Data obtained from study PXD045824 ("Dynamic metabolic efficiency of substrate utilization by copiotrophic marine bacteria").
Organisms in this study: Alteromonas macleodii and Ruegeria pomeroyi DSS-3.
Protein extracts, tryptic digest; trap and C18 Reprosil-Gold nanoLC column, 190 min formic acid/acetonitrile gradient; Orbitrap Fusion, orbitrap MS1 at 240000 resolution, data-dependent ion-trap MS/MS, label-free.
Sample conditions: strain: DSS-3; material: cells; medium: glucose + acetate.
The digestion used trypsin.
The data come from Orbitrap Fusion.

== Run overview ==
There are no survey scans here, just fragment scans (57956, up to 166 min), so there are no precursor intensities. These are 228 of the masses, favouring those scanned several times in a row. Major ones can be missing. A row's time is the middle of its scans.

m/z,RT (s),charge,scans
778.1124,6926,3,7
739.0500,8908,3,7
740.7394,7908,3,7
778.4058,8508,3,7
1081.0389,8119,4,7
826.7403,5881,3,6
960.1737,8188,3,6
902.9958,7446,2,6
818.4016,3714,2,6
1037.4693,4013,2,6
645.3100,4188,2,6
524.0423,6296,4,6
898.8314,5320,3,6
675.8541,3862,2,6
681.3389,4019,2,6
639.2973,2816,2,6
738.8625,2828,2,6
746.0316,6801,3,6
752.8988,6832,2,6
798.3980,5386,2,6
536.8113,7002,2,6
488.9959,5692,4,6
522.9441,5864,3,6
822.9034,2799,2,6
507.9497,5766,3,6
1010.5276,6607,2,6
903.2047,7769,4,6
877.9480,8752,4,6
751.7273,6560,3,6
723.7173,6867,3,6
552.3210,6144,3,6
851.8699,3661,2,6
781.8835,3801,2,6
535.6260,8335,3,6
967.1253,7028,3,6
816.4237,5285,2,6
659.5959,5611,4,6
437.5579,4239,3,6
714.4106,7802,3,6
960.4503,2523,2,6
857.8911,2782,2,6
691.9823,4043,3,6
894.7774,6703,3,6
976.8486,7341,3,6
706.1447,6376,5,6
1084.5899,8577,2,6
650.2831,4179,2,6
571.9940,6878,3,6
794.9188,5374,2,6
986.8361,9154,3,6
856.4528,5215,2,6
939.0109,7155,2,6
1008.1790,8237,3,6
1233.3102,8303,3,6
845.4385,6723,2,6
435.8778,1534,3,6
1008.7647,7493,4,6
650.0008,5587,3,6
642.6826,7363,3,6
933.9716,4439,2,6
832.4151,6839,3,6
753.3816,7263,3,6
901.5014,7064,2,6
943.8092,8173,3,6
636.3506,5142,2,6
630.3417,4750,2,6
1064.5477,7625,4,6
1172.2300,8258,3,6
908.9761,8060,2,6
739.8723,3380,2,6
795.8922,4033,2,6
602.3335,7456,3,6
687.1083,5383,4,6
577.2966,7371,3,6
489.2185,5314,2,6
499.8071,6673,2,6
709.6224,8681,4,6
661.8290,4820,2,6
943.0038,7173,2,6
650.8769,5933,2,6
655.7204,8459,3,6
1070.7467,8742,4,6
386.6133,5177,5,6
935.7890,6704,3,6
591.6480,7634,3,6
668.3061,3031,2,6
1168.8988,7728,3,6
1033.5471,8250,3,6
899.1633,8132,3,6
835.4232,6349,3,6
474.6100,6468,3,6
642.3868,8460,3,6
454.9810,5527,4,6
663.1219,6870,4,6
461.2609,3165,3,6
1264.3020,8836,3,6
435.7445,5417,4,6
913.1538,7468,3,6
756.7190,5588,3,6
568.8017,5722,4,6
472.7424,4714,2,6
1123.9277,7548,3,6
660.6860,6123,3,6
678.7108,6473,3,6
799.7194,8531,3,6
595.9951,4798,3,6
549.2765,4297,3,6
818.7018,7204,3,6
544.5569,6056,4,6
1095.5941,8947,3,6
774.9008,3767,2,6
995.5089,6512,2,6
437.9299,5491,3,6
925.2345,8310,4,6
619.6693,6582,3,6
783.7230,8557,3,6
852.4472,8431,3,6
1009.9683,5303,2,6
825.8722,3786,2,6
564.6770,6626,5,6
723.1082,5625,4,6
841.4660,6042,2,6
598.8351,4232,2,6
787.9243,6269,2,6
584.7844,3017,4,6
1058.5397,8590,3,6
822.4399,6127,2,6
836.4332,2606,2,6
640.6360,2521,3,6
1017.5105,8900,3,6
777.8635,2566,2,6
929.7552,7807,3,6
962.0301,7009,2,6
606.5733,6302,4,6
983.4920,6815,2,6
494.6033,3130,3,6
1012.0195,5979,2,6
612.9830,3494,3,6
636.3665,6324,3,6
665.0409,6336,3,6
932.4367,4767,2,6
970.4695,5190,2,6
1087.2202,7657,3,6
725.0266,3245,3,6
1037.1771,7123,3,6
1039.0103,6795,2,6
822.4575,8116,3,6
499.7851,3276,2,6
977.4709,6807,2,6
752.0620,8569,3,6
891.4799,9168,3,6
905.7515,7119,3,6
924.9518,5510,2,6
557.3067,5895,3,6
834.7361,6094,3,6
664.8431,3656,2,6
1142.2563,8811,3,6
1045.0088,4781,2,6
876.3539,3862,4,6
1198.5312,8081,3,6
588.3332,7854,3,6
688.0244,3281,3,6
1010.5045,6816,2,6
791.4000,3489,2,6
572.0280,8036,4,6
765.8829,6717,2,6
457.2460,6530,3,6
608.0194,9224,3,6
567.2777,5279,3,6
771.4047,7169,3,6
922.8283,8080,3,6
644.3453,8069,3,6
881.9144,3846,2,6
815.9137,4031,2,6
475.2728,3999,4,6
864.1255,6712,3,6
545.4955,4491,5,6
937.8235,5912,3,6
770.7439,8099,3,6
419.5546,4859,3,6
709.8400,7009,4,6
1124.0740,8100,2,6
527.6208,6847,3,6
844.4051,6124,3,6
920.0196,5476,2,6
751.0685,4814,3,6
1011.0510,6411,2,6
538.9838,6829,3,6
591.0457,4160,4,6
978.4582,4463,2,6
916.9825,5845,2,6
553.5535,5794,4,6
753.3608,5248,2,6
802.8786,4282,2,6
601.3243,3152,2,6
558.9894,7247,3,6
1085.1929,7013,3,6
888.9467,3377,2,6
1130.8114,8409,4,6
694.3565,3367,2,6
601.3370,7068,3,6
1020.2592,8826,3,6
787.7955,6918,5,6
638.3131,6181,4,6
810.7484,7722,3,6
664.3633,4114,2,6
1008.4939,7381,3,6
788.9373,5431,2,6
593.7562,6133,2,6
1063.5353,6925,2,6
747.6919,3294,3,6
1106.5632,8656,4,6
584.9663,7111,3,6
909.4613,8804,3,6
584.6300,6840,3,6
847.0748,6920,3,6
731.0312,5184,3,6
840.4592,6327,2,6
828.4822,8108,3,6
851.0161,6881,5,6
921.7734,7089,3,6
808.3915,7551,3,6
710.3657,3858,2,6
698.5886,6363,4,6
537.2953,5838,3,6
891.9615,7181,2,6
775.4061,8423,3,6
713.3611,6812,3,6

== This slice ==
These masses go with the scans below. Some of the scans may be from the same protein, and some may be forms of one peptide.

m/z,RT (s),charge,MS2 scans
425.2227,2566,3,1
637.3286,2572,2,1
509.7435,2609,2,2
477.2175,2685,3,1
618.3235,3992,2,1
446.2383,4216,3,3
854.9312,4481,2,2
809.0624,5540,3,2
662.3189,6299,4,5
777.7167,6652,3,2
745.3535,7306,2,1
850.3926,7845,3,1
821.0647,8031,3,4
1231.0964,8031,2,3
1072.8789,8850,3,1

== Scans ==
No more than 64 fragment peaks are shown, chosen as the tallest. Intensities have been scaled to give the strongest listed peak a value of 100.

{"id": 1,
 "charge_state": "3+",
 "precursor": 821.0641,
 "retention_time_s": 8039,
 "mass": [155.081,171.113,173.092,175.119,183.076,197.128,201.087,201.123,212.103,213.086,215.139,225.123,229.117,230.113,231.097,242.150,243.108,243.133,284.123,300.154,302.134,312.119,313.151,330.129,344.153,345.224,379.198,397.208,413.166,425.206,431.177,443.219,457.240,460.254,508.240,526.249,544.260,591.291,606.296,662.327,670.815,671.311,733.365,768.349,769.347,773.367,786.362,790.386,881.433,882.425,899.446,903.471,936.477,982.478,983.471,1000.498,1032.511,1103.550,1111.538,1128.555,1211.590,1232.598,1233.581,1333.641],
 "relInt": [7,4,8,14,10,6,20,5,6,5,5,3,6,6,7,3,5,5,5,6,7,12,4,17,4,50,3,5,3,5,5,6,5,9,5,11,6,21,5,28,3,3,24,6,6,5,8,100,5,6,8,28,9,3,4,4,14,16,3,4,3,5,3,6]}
Matched peaks:
175.119 y1 +R
345.224 y3 +GL
460.254 y4 +D
591.291 y5 +M
662.327 y6 +A
733.365 y7 +A
790.386 y8 +G
903.471 y9 +L
1032.511 y10 +E
1103.550 y11 +A
1232.598 y12 +E
1333.641 y13 +T
201.087 b2 +EA
330.129 b3 +E
544.260 b5 +LT
786.362 b7 +NQ
899.446 b8 +L
1000.498 b9 +T
1128.555 b10 +Q
773.367 y8-17
183.076 b2-18
312.119 b3-18
425.206 b4-18
526.249 b5-18
768.349 b7-18
881.433 b8-18
882.425 b8-17
982.478 b9-18
983.471 b9-17
1211.590 b11-18
173.092 a2
302.134 a3
171.113 internal-LG
197.128 internal-LT-18
212.103 internal-TQ-18
213.086 internal-TE-18
215.139 internal-LT
225.123 internal-EL-18
230.113 internal-TQ
231.097 internal-TE
242.150 internal-QL
243.108 internal-NQ
243.133 internal-EL
300.154 internal-ELG
344.153 internal-TNQ
431.177 internal-TEAE
457.240 internal-LTNQ
Best hit: EAELTNQLTQTEAELGAAMDGLR
Match probability: 99%
Next best: none close

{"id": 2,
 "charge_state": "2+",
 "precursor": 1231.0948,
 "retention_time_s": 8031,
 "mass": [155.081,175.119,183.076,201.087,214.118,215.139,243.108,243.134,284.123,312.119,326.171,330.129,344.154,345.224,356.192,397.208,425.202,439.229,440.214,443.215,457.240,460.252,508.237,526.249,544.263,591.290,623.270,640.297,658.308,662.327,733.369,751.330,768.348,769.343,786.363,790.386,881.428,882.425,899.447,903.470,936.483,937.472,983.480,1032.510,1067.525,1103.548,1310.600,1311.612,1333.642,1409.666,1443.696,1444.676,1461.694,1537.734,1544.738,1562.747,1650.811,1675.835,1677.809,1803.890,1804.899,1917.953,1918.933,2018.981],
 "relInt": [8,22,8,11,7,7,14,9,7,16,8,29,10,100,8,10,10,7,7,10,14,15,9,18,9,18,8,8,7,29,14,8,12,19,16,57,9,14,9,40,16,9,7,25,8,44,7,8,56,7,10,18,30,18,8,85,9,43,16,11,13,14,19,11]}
Same neutral mass as scan 1, at another charge and at about the same time. Shared peaks include that scan's y5, y6, y7, y8, y9, y10, y11 and y13.
Matched peaks:
175.119 y1 +R
345.224 y3 +GL
460.252 y4 +D
591.290 y5 +M
662.327 y6 +A
733.369 y7 +A
790.386 y8 +G
903.470 y9 +L
1032.510 y10 +E
1103.548 y11 +A
1333.642 y13 +TE
1461.694 y14 +Q
1562.747 y15 +T
1675.835 y16 +L
1803.890 y17 +Q
1917.953 y18 +N
2018.981 y19 +T
201.087 b2 +EA
330.129 b3 +E
443.215 b4 +L
544.263 b5 +T
658.308 b6 +N
786.363 b7 +Q
899.447 b8 +L
1443.696 y14-18
1444.676 y14-17
1544.738 y15-18
183.076 b2-18
312.119 b3-18
425.202 b4-18
526.249 b5-18
640.297 b6-18
768.348 b7-18
769.343 b7-17
881.428 b8-18
882.425 b8-17
215.139 internal-LT
243.108 internal-NQ
243.134 internal-EL
344.154 internal-TNQ
356.192 internal-NQL
457.240 internal-LTNQ
1804.899 y17 isotope
Best hit: EAELTNQLTQTEAELGAAMDGLR
Match probability: 99%
Next best: none close

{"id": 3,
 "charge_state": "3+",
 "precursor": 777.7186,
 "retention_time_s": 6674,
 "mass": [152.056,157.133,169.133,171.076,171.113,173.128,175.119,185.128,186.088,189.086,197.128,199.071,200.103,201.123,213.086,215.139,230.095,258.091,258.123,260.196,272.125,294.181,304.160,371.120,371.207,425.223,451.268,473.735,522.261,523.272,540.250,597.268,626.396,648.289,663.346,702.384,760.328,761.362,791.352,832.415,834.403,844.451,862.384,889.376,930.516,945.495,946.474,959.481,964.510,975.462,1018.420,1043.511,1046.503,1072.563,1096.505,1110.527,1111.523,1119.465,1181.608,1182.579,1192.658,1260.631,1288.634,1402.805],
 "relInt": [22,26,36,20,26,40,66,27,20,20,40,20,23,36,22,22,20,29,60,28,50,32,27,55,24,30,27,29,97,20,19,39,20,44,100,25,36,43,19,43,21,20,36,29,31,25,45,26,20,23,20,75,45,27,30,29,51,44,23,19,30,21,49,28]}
Matched peaks:
175.119 y1 +R
451.268 y3 +LY
663.346 y5 +PD
946.474 y8 +PAD
473.735 y8^2+
1043.511 y9 +P
522.261 y9^2+
791.352 b6
862.384 b7 +A
975.462 b8 +I
1046.503 b9 +A
1288.634 b11 +LE
1260.631 a11
Best hit: FGRWDEAIALEPPADPDLYR
Match probability: 90%
Next best: none close

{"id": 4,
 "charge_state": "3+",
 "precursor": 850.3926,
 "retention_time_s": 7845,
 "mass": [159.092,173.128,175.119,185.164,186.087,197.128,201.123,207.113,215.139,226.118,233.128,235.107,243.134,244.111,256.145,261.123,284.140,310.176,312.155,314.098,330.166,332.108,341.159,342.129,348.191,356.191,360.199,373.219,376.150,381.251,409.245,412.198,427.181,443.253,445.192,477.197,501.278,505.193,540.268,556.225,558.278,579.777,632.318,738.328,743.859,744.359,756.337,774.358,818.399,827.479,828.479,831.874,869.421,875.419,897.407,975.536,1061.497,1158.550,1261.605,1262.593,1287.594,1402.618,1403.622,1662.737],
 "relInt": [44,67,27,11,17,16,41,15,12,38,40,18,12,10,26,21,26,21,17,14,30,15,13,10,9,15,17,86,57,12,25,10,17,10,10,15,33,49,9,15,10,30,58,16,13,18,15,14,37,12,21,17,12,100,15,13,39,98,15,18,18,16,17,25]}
Matched peaks:
175.119 y1 +R
373.219 y3 +PT
501.278 y4 +Q
632.318 y5 +M
818.399 y6 +W
875.419 y7 +G
1061.497 y8 +W
1158.550 y9 +P
579.777 y9^2+
1287.594 y10 +E
1402.618 y11 +D
1662.737 y13 +PY
831.874 y13^2+
201.123 b2 +SI
330.166 b3 +E
443.253 b4 +L
558.278 b5 +D
774.358 b7 +DT
356.191 y3-17
312.155 b3-18
540.268 b5-18
756.337 b7-18
869.421 b8-18
173.128 a2
197.128 internal-TL-18
215.139 internal-TL
226.118 internal-QP
233.128 internal-PY-28
243.134 internal-IE
256.145 internal-PW-28
261.123 internal-PY
284.140 internal-PW
314.098 internal-DDT-18
332.108 internal-DDT
341.159 internal-PWG
342.129 internal-DEP
376.150 internal-PYD
445.192 internal-LDDT
505.193 internal-PYDE
159.092 W immonium
1403.622 y11 isotope
Best hit: SIELDDTLPYDEPWGWMQPTR
Match probability: 99%
Next best: none close

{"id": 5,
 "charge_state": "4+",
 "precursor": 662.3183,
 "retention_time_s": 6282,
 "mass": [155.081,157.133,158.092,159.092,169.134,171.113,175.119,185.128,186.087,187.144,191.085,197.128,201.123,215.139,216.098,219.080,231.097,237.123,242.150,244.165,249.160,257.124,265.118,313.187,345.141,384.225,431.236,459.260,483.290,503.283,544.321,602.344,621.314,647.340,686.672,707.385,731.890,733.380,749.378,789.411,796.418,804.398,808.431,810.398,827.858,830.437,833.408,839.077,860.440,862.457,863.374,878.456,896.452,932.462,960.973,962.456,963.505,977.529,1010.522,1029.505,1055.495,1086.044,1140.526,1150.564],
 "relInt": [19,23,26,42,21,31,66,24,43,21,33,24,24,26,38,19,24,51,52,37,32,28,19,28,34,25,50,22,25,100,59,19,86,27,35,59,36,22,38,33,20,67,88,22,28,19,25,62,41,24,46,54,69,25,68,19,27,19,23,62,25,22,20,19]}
Matched peaks:
175.119 y1 +R
431.236 y3 +QQ
544.321 y4 +L
707.385 y5 +Y
808.431 y6 +T
731.890 y12^2+
796.418 y13^2+ +E
896.452 y15^2+ +AE
960.973 y16^2+ +E
1029.505 y17^2+ +H
686.672 y17^3+
1086.044 y18^2+ +L
1150.564 y19^2+ +E
839.077 y21^3+ +SQ
219.080 b2 +MS
827.858 b14^2+
863.374 b15^2+ +A
158.092 y1-17
191.085 a2
313.187 internal-QAI
345.141 internal-SQE
Best hit: MSQELHEAEEARDQAITYLQQR
Match probability: 99%
Next best: none close

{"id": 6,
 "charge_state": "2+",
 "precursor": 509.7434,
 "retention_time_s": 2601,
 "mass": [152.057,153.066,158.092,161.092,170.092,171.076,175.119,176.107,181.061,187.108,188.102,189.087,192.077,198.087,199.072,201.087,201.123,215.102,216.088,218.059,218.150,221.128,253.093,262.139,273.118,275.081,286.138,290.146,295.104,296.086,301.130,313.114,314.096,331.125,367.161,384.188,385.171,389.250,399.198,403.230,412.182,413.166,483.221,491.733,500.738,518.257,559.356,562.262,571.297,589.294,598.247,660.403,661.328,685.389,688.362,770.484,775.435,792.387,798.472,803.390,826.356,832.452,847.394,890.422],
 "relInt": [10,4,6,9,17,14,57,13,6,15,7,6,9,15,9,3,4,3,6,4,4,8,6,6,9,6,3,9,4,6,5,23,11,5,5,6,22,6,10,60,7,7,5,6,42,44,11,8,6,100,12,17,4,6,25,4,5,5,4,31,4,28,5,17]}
Matched peaks:
175.119 y1 +R
290.146 y2 +D
403.230 y3 +L
518.257 y4 +D
589.294 y5 +A
688.362 y6 +V
803.390 y7 +D
890.422 y8 +S
331.125 b3 +QSD
158.092 y1-17
273.118 y2-17
198.087 b2-18
199.072 b2-17
313.114 b3-18
314.096 b3-17
412.182 b4-18
413.166 b4-17
483.221 b5-18
598.247 b6-18
826.356 b8-18
188.102 a2
500.738 precursor-18^2+
187.108 internal-DV-28
215.102 internal-DV
286.138 internal-DVA
Best hit: QSDVADLDR
Match probability: 99%
Next best: none close
Another precursor seems to contribute: FTC[+57.0215]GGC[+57.0215]GEVYHDK (3+), giving y2 262.139, y3 399.198, y4 562.262, y5 661.328, y7 847.394

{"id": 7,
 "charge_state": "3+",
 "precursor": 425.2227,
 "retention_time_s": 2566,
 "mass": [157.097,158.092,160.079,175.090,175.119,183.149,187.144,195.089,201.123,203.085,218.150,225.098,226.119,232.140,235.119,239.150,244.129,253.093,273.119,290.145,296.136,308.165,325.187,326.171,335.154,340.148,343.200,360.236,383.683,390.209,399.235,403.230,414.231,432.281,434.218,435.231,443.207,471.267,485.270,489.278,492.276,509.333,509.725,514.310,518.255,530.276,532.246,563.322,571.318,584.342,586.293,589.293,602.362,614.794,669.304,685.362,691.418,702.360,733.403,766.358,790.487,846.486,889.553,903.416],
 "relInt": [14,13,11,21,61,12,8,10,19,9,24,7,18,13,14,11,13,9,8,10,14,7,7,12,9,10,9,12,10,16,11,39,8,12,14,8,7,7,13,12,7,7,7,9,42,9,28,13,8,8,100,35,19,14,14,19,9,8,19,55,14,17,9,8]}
Against scan 6, this peptide measures about 255.17 Da heavier. Recurring here: scan 6's y1, y2, y3, y4 and y5. Shifted by that mass: that scan's b3 to 586.293 (b5 here).
Matched peaks:
175.119 y1 +R
290.145 y2 +D
403.230 y3 +L
518.255 y4 +D
589.293 y5 +A
471.267 b4
586.293 b5 +D
685.362 b6 +V
158.092 y1-17
273.119 y2-17
239.150 b2-17
Best hit: VRQSDVADLDR
Match probability: 99%
Next best: none close
Another precursor seems to contribute: AADKVVKMTIAK (3+), giving y2 218.150, y4 432.281, b5 485.270, y5 563.322, b6 584.342, y6 691.418, y7 790.487, y8 889.553

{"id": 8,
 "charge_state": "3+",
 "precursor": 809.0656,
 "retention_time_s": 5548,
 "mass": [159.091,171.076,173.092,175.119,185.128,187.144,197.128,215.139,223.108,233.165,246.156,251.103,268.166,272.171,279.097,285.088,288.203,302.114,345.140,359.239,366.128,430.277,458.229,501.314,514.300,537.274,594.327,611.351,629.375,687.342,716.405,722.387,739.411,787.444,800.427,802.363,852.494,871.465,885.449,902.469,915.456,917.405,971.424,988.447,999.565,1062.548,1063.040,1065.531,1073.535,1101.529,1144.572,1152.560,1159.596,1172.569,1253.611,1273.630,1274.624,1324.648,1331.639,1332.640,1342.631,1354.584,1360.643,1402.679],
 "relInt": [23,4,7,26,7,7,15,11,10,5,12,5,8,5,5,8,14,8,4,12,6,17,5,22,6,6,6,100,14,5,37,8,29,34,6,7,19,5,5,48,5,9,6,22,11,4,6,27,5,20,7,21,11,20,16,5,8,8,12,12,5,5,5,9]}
Matched peaks:
175.119 y1 +R
246.156 y2 +A
359.239 y3 +L
430.277 y4 +A
501.314 y5 +A
629.375 y6 +Q
716.405 y7 +S
787.444 y8 +A
902.469 y9 +D
1065.531 y10 +Y
1152.560 y11 +S
1253.611 y12 +T
1324.648 y13 +A
302.114 b2 +WD
917.405 b8
988.447 b9 +A
1101.529 b10 +L
1172.569 b11 +A
1360.643 b13 +TS
885.449 y9-17
971.424 b9-17
1342.631 b13-18
1073.535 a10
1144.572 a11
173.092 internal-AT
185.128 internal-AL
223.108 internal-SY-28
251.103 internal-SY
279.097 internal-YD
366.128 internal-SYD
159.091 W immonium
Best hit: WDSATRAEALATSYDASQAALAR
Match probability: 99%
Next best: none close
Another precursor seems to contribute: LTAGDC[+57.0215]FIQPPEIR (2+), giving b2 215.139, y2 288.203, y4 514.300, y5 611.351, y6 739.411, y7 852.494, y8 999.565, y9 1159.596, y10 1274.624, y11 1331.639, y12 1402.679

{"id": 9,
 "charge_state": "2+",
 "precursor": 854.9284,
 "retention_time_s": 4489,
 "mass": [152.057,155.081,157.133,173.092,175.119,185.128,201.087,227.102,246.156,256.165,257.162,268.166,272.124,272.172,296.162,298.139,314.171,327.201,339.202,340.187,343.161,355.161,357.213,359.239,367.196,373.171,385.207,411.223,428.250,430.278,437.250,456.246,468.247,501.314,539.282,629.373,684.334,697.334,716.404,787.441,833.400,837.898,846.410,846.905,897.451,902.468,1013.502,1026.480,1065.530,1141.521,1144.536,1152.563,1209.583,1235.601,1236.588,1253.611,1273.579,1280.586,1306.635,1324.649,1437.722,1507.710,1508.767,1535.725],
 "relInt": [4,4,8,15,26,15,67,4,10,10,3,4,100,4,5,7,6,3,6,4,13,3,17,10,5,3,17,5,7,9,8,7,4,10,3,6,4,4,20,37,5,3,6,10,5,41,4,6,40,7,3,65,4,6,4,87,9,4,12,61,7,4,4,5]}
Compared with scan 8, the neutral mass is about 716.33 Da lighter. Recurring here: that scan's y6, y7, y8, y9, y10, y11, y12 and y13. Shifted by that mass: scan 8's b11 to 456.246 (b5 here).
Matched peaks:
175.119 y1 +R
246.156 y2 +A
359.239 y3 +L
430.278 y4 +A
501.314 y5 +A
629.373 y6 +Q
716.404 y7 +S
787.441 y8 +A
902.468 y9 +D
1065.530 y10 +Y
1152.563 y11 +S
1253.611 y12 +T
1324.649 y13 +A
1437.722 y14 +L
1508.767 y15 +A
201.087 b2 +AE
272.124 b3 +A
385.207 b4 +L
456.246 b5 +A
1235.601 y12-18
1236.588 y12-17
1306.635 y13-18
367.196 b4-18
539.282 b6-18
173.092 a2
357.213 a4
428.250 a5
846.410 precursor-17^2+
157.133 internal-AL-28
185.128 internal-AL
256.165 internal-ALA
296.162 internal-EAL-18
314.171 internal-EAL
327.201 internal-AALA
846.905 precursor-17^2+ isotope
Best hit: AEALATSYDASQAALAR
Match probability: 99%
Next best: none close
Another precursor seems to contribute: GLNQRDETVMEYVR (2+), giving y3 437.250, y5 697.334, y7 897.451, b9 1013.502, y9 1141.521, b10 1144.536, b11 1273.579, b13 1535.725

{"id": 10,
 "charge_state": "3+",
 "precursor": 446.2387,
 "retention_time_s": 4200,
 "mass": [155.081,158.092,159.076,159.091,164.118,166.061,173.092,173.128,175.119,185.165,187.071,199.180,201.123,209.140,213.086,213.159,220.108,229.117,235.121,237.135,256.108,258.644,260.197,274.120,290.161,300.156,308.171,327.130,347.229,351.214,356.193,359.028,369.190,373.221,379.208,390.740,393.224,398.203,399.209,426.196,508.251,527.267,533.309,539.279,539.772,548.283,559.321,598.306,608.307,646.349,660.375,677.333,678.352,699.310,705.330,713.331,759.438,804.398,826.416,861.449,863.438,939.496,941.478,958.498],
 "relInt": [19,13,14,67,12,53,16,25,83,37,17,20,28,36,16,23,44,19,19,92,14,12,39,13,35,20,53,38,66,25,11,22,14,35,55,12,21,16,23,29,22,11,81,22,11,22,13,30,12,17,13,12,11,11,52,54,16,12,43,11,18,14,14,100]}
Matched peaks:
260.197 y2 +LK
347.229 y3 +S
533.309 y4 +W
861.449 y7 +DNV
958.498 y8 +P
548.283 y9^2+ +H
379.208 b4
705.330 b7 +PDN
804.398 b8 +V
258.644 y4-17^2+
941.478 y8-17
539.279 y9-18^2+
539.772 y9-17^2+
351.214 a4
677.333 a7
308.171 internal-AVH
327.130 internal-PDN
426.196 internal-PDNV
699.310 internal-PDNVWS
159.091 W immonium
Best hit: AAVHPDNVWSLK
Match probability: 99%
Next best: none close

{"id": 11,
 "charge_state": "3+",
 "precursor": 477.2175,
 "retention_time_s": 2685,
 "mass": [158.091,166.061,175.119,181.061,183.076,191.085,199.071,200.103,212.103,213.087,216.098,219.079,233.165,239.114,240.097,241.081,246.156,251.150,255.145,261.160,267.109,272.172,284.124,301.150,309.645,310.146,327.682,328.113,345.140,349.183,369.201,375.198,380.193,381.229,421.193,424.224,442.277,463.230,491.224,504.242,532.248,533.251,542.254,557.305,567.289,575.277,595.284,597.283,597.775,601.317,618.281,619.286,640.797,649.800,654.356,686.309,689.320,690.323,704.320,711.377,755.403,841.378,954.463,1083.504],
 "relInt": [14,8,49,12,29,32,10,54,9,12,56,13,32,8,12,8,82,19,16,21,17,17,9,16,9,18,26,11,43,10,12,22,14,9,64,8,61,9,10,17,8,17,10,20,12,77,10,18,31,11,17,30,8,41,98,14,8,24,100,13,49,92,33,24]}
Relative to scan 5, this peptide measures about 1216.61 Da lighter. Shared peaks include scan 5's b2 and y1. Shifted by that mass, divided by the ion's charge: scan 5's y17^2+ to 421.193 (y7^2+ here), y19^2+ to 542.254 (y9^2+ here).
Matched peaks:
175.119 y1 +R
246.156 y2 +A
375.198 y3 +E
504.242 y4 +E
575.277 y5 +A
704.320 y6 +E
841.378 y7 +H
421.193 y7^2+
954.463 y8 +L
1083.504 y9 +E
542.254 y9^2+
649.800 y11^2+ +SQ
219.079 b2 +MS
158.091 y1-17
686.309 y6-18
533.251 y9-18^2+
597.283 y10-18^2+
597.775 y10-17^2+
640.797 y11-18^2+
191.085 a2
216.098 internal-SQ
239.114 internal-HE-28
251.150 internal-LH
267.109 internal-HE
345.140 internal-SQE
380.193 internal-ELH
Best hit: MSQELHEAEEAR
Match probability: 99%
Next best: none close

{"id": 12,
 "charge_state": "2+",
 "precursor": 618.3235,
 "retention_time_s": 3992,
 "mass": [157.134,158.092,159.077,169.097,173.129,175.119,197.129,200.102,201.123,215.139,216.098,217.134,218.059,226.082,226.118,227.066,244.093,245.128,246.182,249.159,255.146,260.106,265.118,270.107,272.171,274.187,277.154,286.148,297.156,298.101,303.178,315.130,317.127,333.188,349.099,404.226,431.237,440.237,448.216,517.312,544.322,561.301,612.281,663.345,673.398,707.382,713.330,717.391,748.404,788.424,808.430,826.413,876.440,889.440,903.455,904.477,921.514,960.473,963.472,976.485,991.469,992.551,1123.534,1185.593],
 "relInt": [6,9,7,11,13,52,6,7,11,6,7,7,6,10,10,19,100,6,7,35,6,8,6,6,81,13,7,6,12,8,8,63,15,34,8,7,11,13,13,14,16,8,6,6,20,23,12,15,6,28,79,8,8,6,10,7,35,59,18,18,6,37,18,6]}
Compared with scan 5, the neutral mass is about 1410.61 Da lighter. Shared peaks include that scan's y1, y3, y4, y5 and y6.
Matched peaks:
175.119 y1 +R
303.178 y2 +Q
431.237 y3 +Q
544.322 y4 +L
707.382 y5 +Y
808.430 y6 +T
921.514 y7 +I
992.551 y8 +A
244.093 b2 +DQ
315.130 b3 +A
158.092 y1-17
286.148 y2-17
226.082 b2-18
227.066 b2-17
298.101 b3-17
216.098 a2
197.129 internal-IT-18
200.102 internal-QA
215.139 internal-IT
265.118 internal-TY
Best hit: DQAITYLQQR
Match probability: 99%
Next best: none close
Another precursor seems to contribute: IYGDDGVLAGTR (2+), giving b2 277.154, y3 333.188, y4 404.226, y5 517.312, y7 673.398, y8 788.424, y9 903.455, y10 960.473, y11 1123.534

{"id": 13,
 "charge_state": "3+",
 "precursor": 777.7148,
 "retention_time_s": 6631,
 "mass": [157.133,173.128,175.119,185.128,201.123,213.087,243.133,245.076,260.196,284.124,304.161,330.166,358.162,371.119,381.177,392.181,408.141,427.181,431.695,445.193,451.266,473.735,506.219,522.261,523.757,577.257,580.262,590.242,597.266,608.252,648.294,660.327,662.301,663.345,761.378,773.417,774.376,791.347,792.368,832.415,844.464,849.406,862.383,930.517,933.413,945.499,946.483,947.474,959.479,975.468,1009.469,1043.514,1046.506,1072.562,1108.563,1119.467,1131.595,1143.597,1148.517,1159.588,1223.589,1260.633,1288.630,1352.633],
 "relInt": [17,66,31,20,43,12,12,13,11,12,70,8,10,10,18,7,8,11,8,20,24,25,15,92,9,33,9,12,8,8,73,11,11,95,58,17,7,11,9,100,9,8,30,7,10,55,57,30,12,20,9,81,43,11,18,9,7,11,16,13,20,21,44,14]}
Same precursor as scan 3. Shared peaks include scan 3's b9, b11, y1, y3, y5, y8^2+, y9 and y9^2+.
Matched peaks:
175.119 y1 +R
451.266 y3 +LY
663.345 y5 +PD
849.406 y7 +AD
473.735 y8^2+ +P
1043.514 y9 +P
522.261 y9^2+
662.301 b5
791.347 b6 +E
862.383 b7 +A
431.695 b7^2+
975.468 b8 +I
1046.506 b9 +A
523.757 b9^2+
1159.588 b10 +L
1288.630 b11 +E
381.177 y6-17^2+
947.474 a8
1131.595 a10
1260.633 a11
284.124 internal-PAD
392.181 internal-DLY
Best hit: FGRWDEAIALEPPADPDLYR
Match probability: 99%
Next best: none close
Another precursor seems to contribute: SLEDYLAIAASDER (2+), giving b2 201.123, y2 304.161, b3 330.166, b4 445.193, y4 506.219, y5 577.257, b5 608.252, y6 648.294, y7 761.378, y8 832.415, y9 945.499, y10 1108.563, y11 1223.589, y12 1352.633

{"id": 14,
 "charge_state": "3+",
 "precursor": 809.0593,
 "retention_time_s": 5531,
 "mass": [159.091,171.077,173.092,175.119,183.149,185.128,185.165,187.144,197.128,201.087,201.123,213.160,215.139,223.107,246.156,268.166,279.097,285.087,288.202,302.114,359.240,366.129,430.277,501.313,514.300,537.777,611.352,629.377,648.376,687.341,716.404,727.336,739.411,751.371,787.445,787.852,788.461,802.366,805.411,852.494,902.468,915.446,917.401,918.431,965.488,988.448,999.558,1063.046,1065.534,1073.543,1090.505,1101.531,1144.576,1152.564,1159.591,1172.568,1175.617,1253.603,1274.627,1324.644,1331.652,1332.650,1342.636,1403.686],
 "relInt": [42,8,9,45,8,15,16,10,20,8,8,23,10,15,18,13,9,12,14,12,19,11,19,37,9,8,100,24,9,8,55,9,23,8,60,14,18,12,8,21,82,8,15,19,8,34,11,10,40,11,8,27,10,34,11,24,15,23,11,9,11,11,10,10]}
The same precursor as scan 8 and at about the same time. Recurring here: that scan's y6, y7, y8, y9, y10, y11, y12 and y13.
Matched peaks:
175.119 y1 +R
246.156 y2 +A
359.240 y3 +L
430.277 y4 +A
501.313 y5 +A
629.377 y6 +Q
716.404 y7 +S
787.445 y8 +A
902.468 y9 +D
1065.534 y10 +Y
1152.564 y11 +S
1253.603 y12 +T
1324.644 y13 +A
302.114 b2 +WD
917.401 b8
988.448 b9 +A
1101.531 b10 +L
1172.568 b11 +A
1090.505 b21^2+
1342.636 b13-18
1073.543 a10
1144.576 a11
173.092 internal-AT
185.128 internal-AL
201.087 internal-AE
279.097 internal-YD
366.129 internal-SYD
159.091 W immonium
Best hit: WDSATRAEALATSYDASQAALAR
Match probability: 99%
Next best: none close
Another precursor seems to contribute: LTAGDC[+57.0215]FIQPPEIR (2+), giving b2 215.139, y2 288.202, y4 514.300, y5 611.352, y6 739.411, y7 852.494, y8 999.558, y9 1159.591, y10 1274.627

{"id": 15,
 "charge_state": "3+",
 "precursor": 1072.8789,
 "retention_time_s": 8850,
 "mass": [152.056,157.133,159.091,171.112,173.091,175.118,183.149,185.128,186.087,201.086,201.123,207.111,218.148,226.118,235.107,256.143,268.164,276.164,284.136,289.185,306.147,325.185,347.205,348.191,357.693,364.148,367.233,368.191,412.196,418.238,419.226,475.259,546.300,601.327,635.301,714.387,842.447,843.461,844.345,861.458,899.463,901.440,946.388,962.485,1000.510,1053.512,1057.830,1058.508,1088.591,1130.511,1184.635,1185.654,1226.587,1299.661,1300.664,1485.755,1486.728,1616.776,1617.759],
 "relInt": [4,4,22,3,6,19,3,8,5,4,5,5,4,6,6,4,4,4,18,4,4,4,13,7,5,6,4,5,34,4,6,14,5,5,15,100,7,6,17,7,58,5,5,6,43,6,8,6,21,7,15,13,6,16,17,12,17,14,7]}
Matched peaks:
175.118 y1 +R
276.164 y2 +T
347.205 y3 +A
418.238 y4 +A
475.259 y5 +G
546.300 y6 +A
714.387 y8 +PA
357.693 y8^2+
842.447 y9 +Q
899.463 y10 +G
1000.510 y11 +T
1184.635 y13 +LA
1299.661 y14 +D
1485.755 y15 +W
1616.776 y16 +M
185.128 b2 +AI
348.191 b3 +Y
419.226 b4 +A
635.301 b6 +ES
861.458 b8 +LL
1088.591 b10 +NL
1226.587 y23-17^2+
843.461 b8-18
157.133 a2
173.091 internal-AT
186.087 internal-GQ
201.086 internal-AE
201.123 internal-SL
207.111 internal-YA-28
226.118 internal-QP
235.107 internal-YA
256.143 internal-PW-28
284.136 internal-PW
364.148 internal-YAE
368.191 internal-QPAA
412.196 internal-PWQ
844.345 internal-PWQMWD
159.091 W immonium
1300.664 y14 isotope
Best hit: AIYAESLLNLTPWQMWDLATGQPAAGAATR
Match probability: 99%
Next best: none close

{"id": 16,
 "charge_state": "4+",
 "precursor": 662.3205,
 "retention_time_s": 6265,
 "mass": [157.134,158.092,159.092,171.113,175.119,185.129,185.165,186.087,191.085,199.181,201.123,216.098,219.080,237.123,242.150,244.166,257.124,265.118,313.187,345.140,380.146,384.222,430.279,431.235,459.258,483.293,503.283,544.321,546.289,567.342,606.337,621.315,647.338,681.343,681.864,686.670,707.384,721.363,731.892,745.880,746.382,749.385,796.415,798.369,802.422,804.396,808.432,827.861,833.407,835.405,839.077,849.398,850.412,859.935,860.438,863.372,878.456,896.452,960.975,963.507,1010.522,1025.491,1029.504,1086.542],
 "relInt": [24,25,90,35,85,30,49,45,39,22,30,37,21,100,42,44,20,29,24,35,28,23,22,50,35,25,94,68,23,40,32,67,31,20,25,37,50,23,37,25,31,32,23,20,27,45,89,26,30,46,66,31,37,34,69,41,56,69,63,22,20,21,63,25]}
The same precursor as scan 5 and at about the same time. Shared peaks include that scan's y6, y12^2+, y13^2+, y15^2+, y16^2+, y17^2+, y17^3+ and y21^3+.
Matched peaks:
175.119 y1 +R
431.235 y3 +QQ
544.321 y4 +L
707.384 y5 +Y
808.432 y6 +T
731.892 y12^2+
796.415 y13^2+ +E
896.452 y15^2+ +AE
960.975 y16^2+ +E
1029.504 y17^2+ +H
686.670 y17^3+
839.077 y21^3+
219.080 b2 +MS
827.861 b14^2+
863.372 b15^2+ +A
158.092 y1-17
191.085 a2
345.140 internal-SQE
Best hit: MSQELHEAEEARDQAITYLQQR
Match probability: 99%
Next best: none close
Another precursor seems to contribute: AVAAAVLGDGNAVEFVPTTGK (3+), giving b2 171.113, b3 242.150, b4 313.187, b5 384.222, b6 483.293, y5 503.283, y8 878.456, b12 1010.522

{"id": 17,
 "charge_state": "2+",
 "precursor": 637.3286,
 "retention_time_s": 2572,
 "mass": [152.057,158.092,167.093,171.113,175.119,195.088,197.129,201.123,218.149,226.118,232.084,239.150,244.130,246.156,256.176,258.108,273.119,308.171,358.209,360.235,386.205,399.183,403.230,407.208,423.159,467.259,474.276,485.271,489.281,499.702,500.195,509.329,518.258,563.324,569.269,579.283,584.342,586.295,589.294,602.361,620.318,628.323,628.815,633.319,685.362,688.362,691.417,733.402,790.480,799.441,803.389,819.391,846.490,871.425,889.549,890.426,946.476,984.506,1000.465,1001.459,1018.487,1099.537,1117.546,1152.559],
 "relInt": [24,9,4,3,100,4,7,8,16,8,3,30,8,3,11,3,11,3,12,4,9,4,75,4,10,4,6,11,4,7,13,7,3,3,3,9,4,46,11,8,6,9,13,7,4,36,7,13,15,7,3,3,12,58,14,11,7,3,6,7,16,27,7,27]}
The same neutral mass as scan 7, in a different charge state and at about the same time. Shared peaks include scan 7's b5, b6, y1, y3, y4 and y5.
Matched peaks:
175.119 y1 +R
403.230 y3 +LD
518.258 y4 +D
589.294 y5 +A
688.362 y6 +V
803.389 y7 +D
890.426 y8 +S
1018.487 y9 +Q
256.176 b2 +VR
586.295 b5 +QSD
685.362 b6 +V
871.425 b8 +AD
984.506 b9 +L
1099.537 b10 +D
158.092 y1-17
273.119 y2-17
386.205 y3-17
1000.465 y9-18
1001.459 y9-17
579.283 y10-17^2+
239.150 b2-17
569.269 b5-17
628.323 precursor-18^2+
628.815 precursor-17^2+
171.113 internal-VA
Best hit: VRQSDVADLDR
Match probability: 99%
Next best: none close

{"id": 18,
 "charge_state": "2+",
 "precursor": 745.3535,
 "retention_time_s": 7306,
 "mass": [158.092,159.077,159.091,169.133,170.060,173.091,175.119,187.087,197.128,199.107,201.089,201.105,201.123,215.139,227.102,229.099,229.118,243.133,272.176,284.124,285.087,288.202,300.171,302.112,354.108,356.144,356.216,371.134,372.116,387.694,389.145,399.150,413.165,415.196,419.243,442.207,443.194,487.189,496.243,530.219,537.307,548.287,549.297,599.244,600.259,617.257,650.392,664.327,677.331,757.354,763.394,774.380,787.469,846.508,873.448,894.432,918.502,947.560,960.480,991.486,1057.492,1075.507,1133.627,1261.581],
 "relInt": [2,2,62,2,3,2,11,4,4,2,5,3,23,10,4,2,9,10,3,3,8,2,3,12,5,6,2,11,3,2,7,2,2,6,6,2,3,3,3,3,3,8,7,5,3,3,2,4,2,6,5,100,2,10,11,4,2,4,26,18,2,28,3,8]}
Matched peaks:
175.119 y1 +R
288.202 y2 +L
419.243 y3 +M
548.287 y4 +E
677.331 y5 +E
774.380 y6 +P
387.694 y6^2+
873.448 y7 +V
960.480 y8 +S
1075.507 y9 +D
1261.581 y10 +W
229.118 b2 +DL
415.196 b3 +W
530.219 b4 +D
617.257 b5 +S
158.092 y1-17
757.354 y6-17
1057.492 y9-18
599.244 b5-18
201.123 a2
169.133 internal-VP-28
197.128 internal-VP
199.107 internal-PE-28
227.102 internal-PE
272.176 internal-LW-28
300.171 internal-LW
302.112 internal-WD
356.144 internal-PEE
371.134 internal-WDS-18
389.145 internal-WDS
487.189 internal-PEEM
159.091 W immonium
Best hit: DLWDSVPEEMLR
Match probability: 99%
Next best: none close
Another precursor seems to contribute: AEAPAWC[+57.0215]FVNVPMVDVSSTR (3+), giving b2 201.089, y5 549.297, y6 664.327, y7 763.394, y8 894.432, y9 991.486

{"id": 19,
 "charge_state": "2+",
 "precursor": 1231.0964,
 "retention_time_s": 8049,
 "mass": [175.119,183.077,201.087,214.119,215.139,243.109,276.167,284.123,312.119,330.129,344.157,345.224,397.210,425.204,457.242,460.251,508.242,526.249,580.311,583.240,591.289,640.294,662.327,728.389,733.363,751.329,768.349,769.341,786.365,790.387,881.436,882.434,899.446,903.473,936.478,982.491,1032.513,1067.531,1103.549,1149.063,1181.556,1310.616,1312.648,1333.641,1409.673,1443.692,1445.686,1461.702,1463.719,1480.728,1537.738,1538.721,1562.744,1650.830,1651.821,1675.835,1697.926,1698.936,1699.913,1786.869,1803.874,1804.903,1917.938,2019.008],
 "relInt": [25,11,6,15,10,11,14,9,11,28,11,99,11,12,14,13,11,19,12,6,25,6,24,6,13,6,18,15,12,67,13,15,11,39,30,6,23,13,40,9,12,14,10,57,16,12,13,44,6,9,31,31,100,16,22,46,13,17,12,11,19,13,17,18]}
Same precursor as scan 2 and at about the same time. Recurring here: scan 2's y10, y11, y13, y14, y15, y16, y17 and y18.
Matched peaks:
175.119 y1 +R
345.224 y3 +GL
460.251 y4 +D
591.289 y5 +M
662.327 y6 +A
733.363 y7 +A
790.387 y8 +G
903.473 y9 +L
1032.513 y10 +E
1103.549 y11 +A
1333.641 y13 +TE
1461.702 y14 +Q
1562.744 y15 +T
1675.835 y16 +L
1803.874 y17 +Q
1917.938 y18 +N
201.087 b2 +EA
330.129 b3 +E
786.365 b7
899.446 b8 +L
1443.692 y14-18
1786.869 y17-17
183.077 b2-18
312.119 b3-18
425.204 b4-18
526.249 b5-18
640.294 b6-18
768.349 b7-18
769.341 b7-17
881.436 b8-18
982.491 b9-18
215.139 internal-LT
243.109 internal-NQ
344.157 internal-TNQ
457.242 internal-LTNQ
882.434 b8-18 isotope
Best hit: EAELTNQLTQTEAELGAAMDGLR
Match probability: 99%
Next best: none close

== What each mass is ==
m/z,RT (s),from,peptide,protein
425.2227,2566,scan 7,VRQSDVADLDR,Uncharacterized protein (Q5LMD2)
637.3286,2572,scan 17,VRQSDVADLDR,Uncharacterized protein (Q5LMD2)
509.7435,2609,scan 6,QSDVADLDR,Uncharacterized protein (Q5LMD2)
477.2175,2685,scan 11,MSQELHEAEEAR,Uncharacterized protein (Q5LMD2)
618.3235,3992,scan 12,DQAITYLQQR,Uncharacterized protein (Q5LMD2)
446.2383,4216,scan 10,AAVHPDNVWSLK,TPR domain protein (Q5LRQ3)
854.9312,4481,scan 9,AEALATSYDASQAALAR,TPR domain protein (Q5LRQ3)
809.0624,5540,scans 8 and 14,WDSATRAEALATSYDASQAALAR,TPR domain protein (Q5LRQ3)
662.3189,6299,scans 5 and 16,MSQELHEAEEARDQAITYLQQR,Uncharacterized protein (Q5LMD2)
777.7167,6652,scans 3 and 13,FGRWDEAIALEPPADPDLYR,TPR domain protein (Q5LRQ3)
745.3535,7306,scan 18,DLWDSVPEEMLR,TPR domain protein (Q5LRQ3)
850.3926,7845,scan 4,SIELDDTLPYDEPWGWMQPTR,TPR domain protein (Q5LRQ3)
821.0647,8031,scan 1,EAELTNQLTQTEAELGAAMDGLR,Uncharacterized protein (Q5LMD2)
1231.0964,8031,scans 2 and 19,EAELTNQLTQTEAELGAAMDGLR,Uncharacterized protein (Q5LMD2)
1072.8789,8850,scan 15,AIYAESLLNLTPWQMWDLATGQPAAGAATR,TPR domain protein (Q5LRQ3)

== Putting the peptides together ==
- Scans 1, 2, 5, 6, 7, 11, 12, 16, 17 and 19: 6 peptides of Uncharacterized protein (SPO3632, Q5LMD2). These scans cover residues 34-89 of its 103 residues.
- Scans 3, 4, 8, 9, 10, 13, 14, 15 and 18: 7 peptides of TPR domain protein (SPO2072, Q5LRQ3). These scans cover residues 79-101, 155-184, 311-322, 346-365, 445-465 and 498-509 of its 557 residues.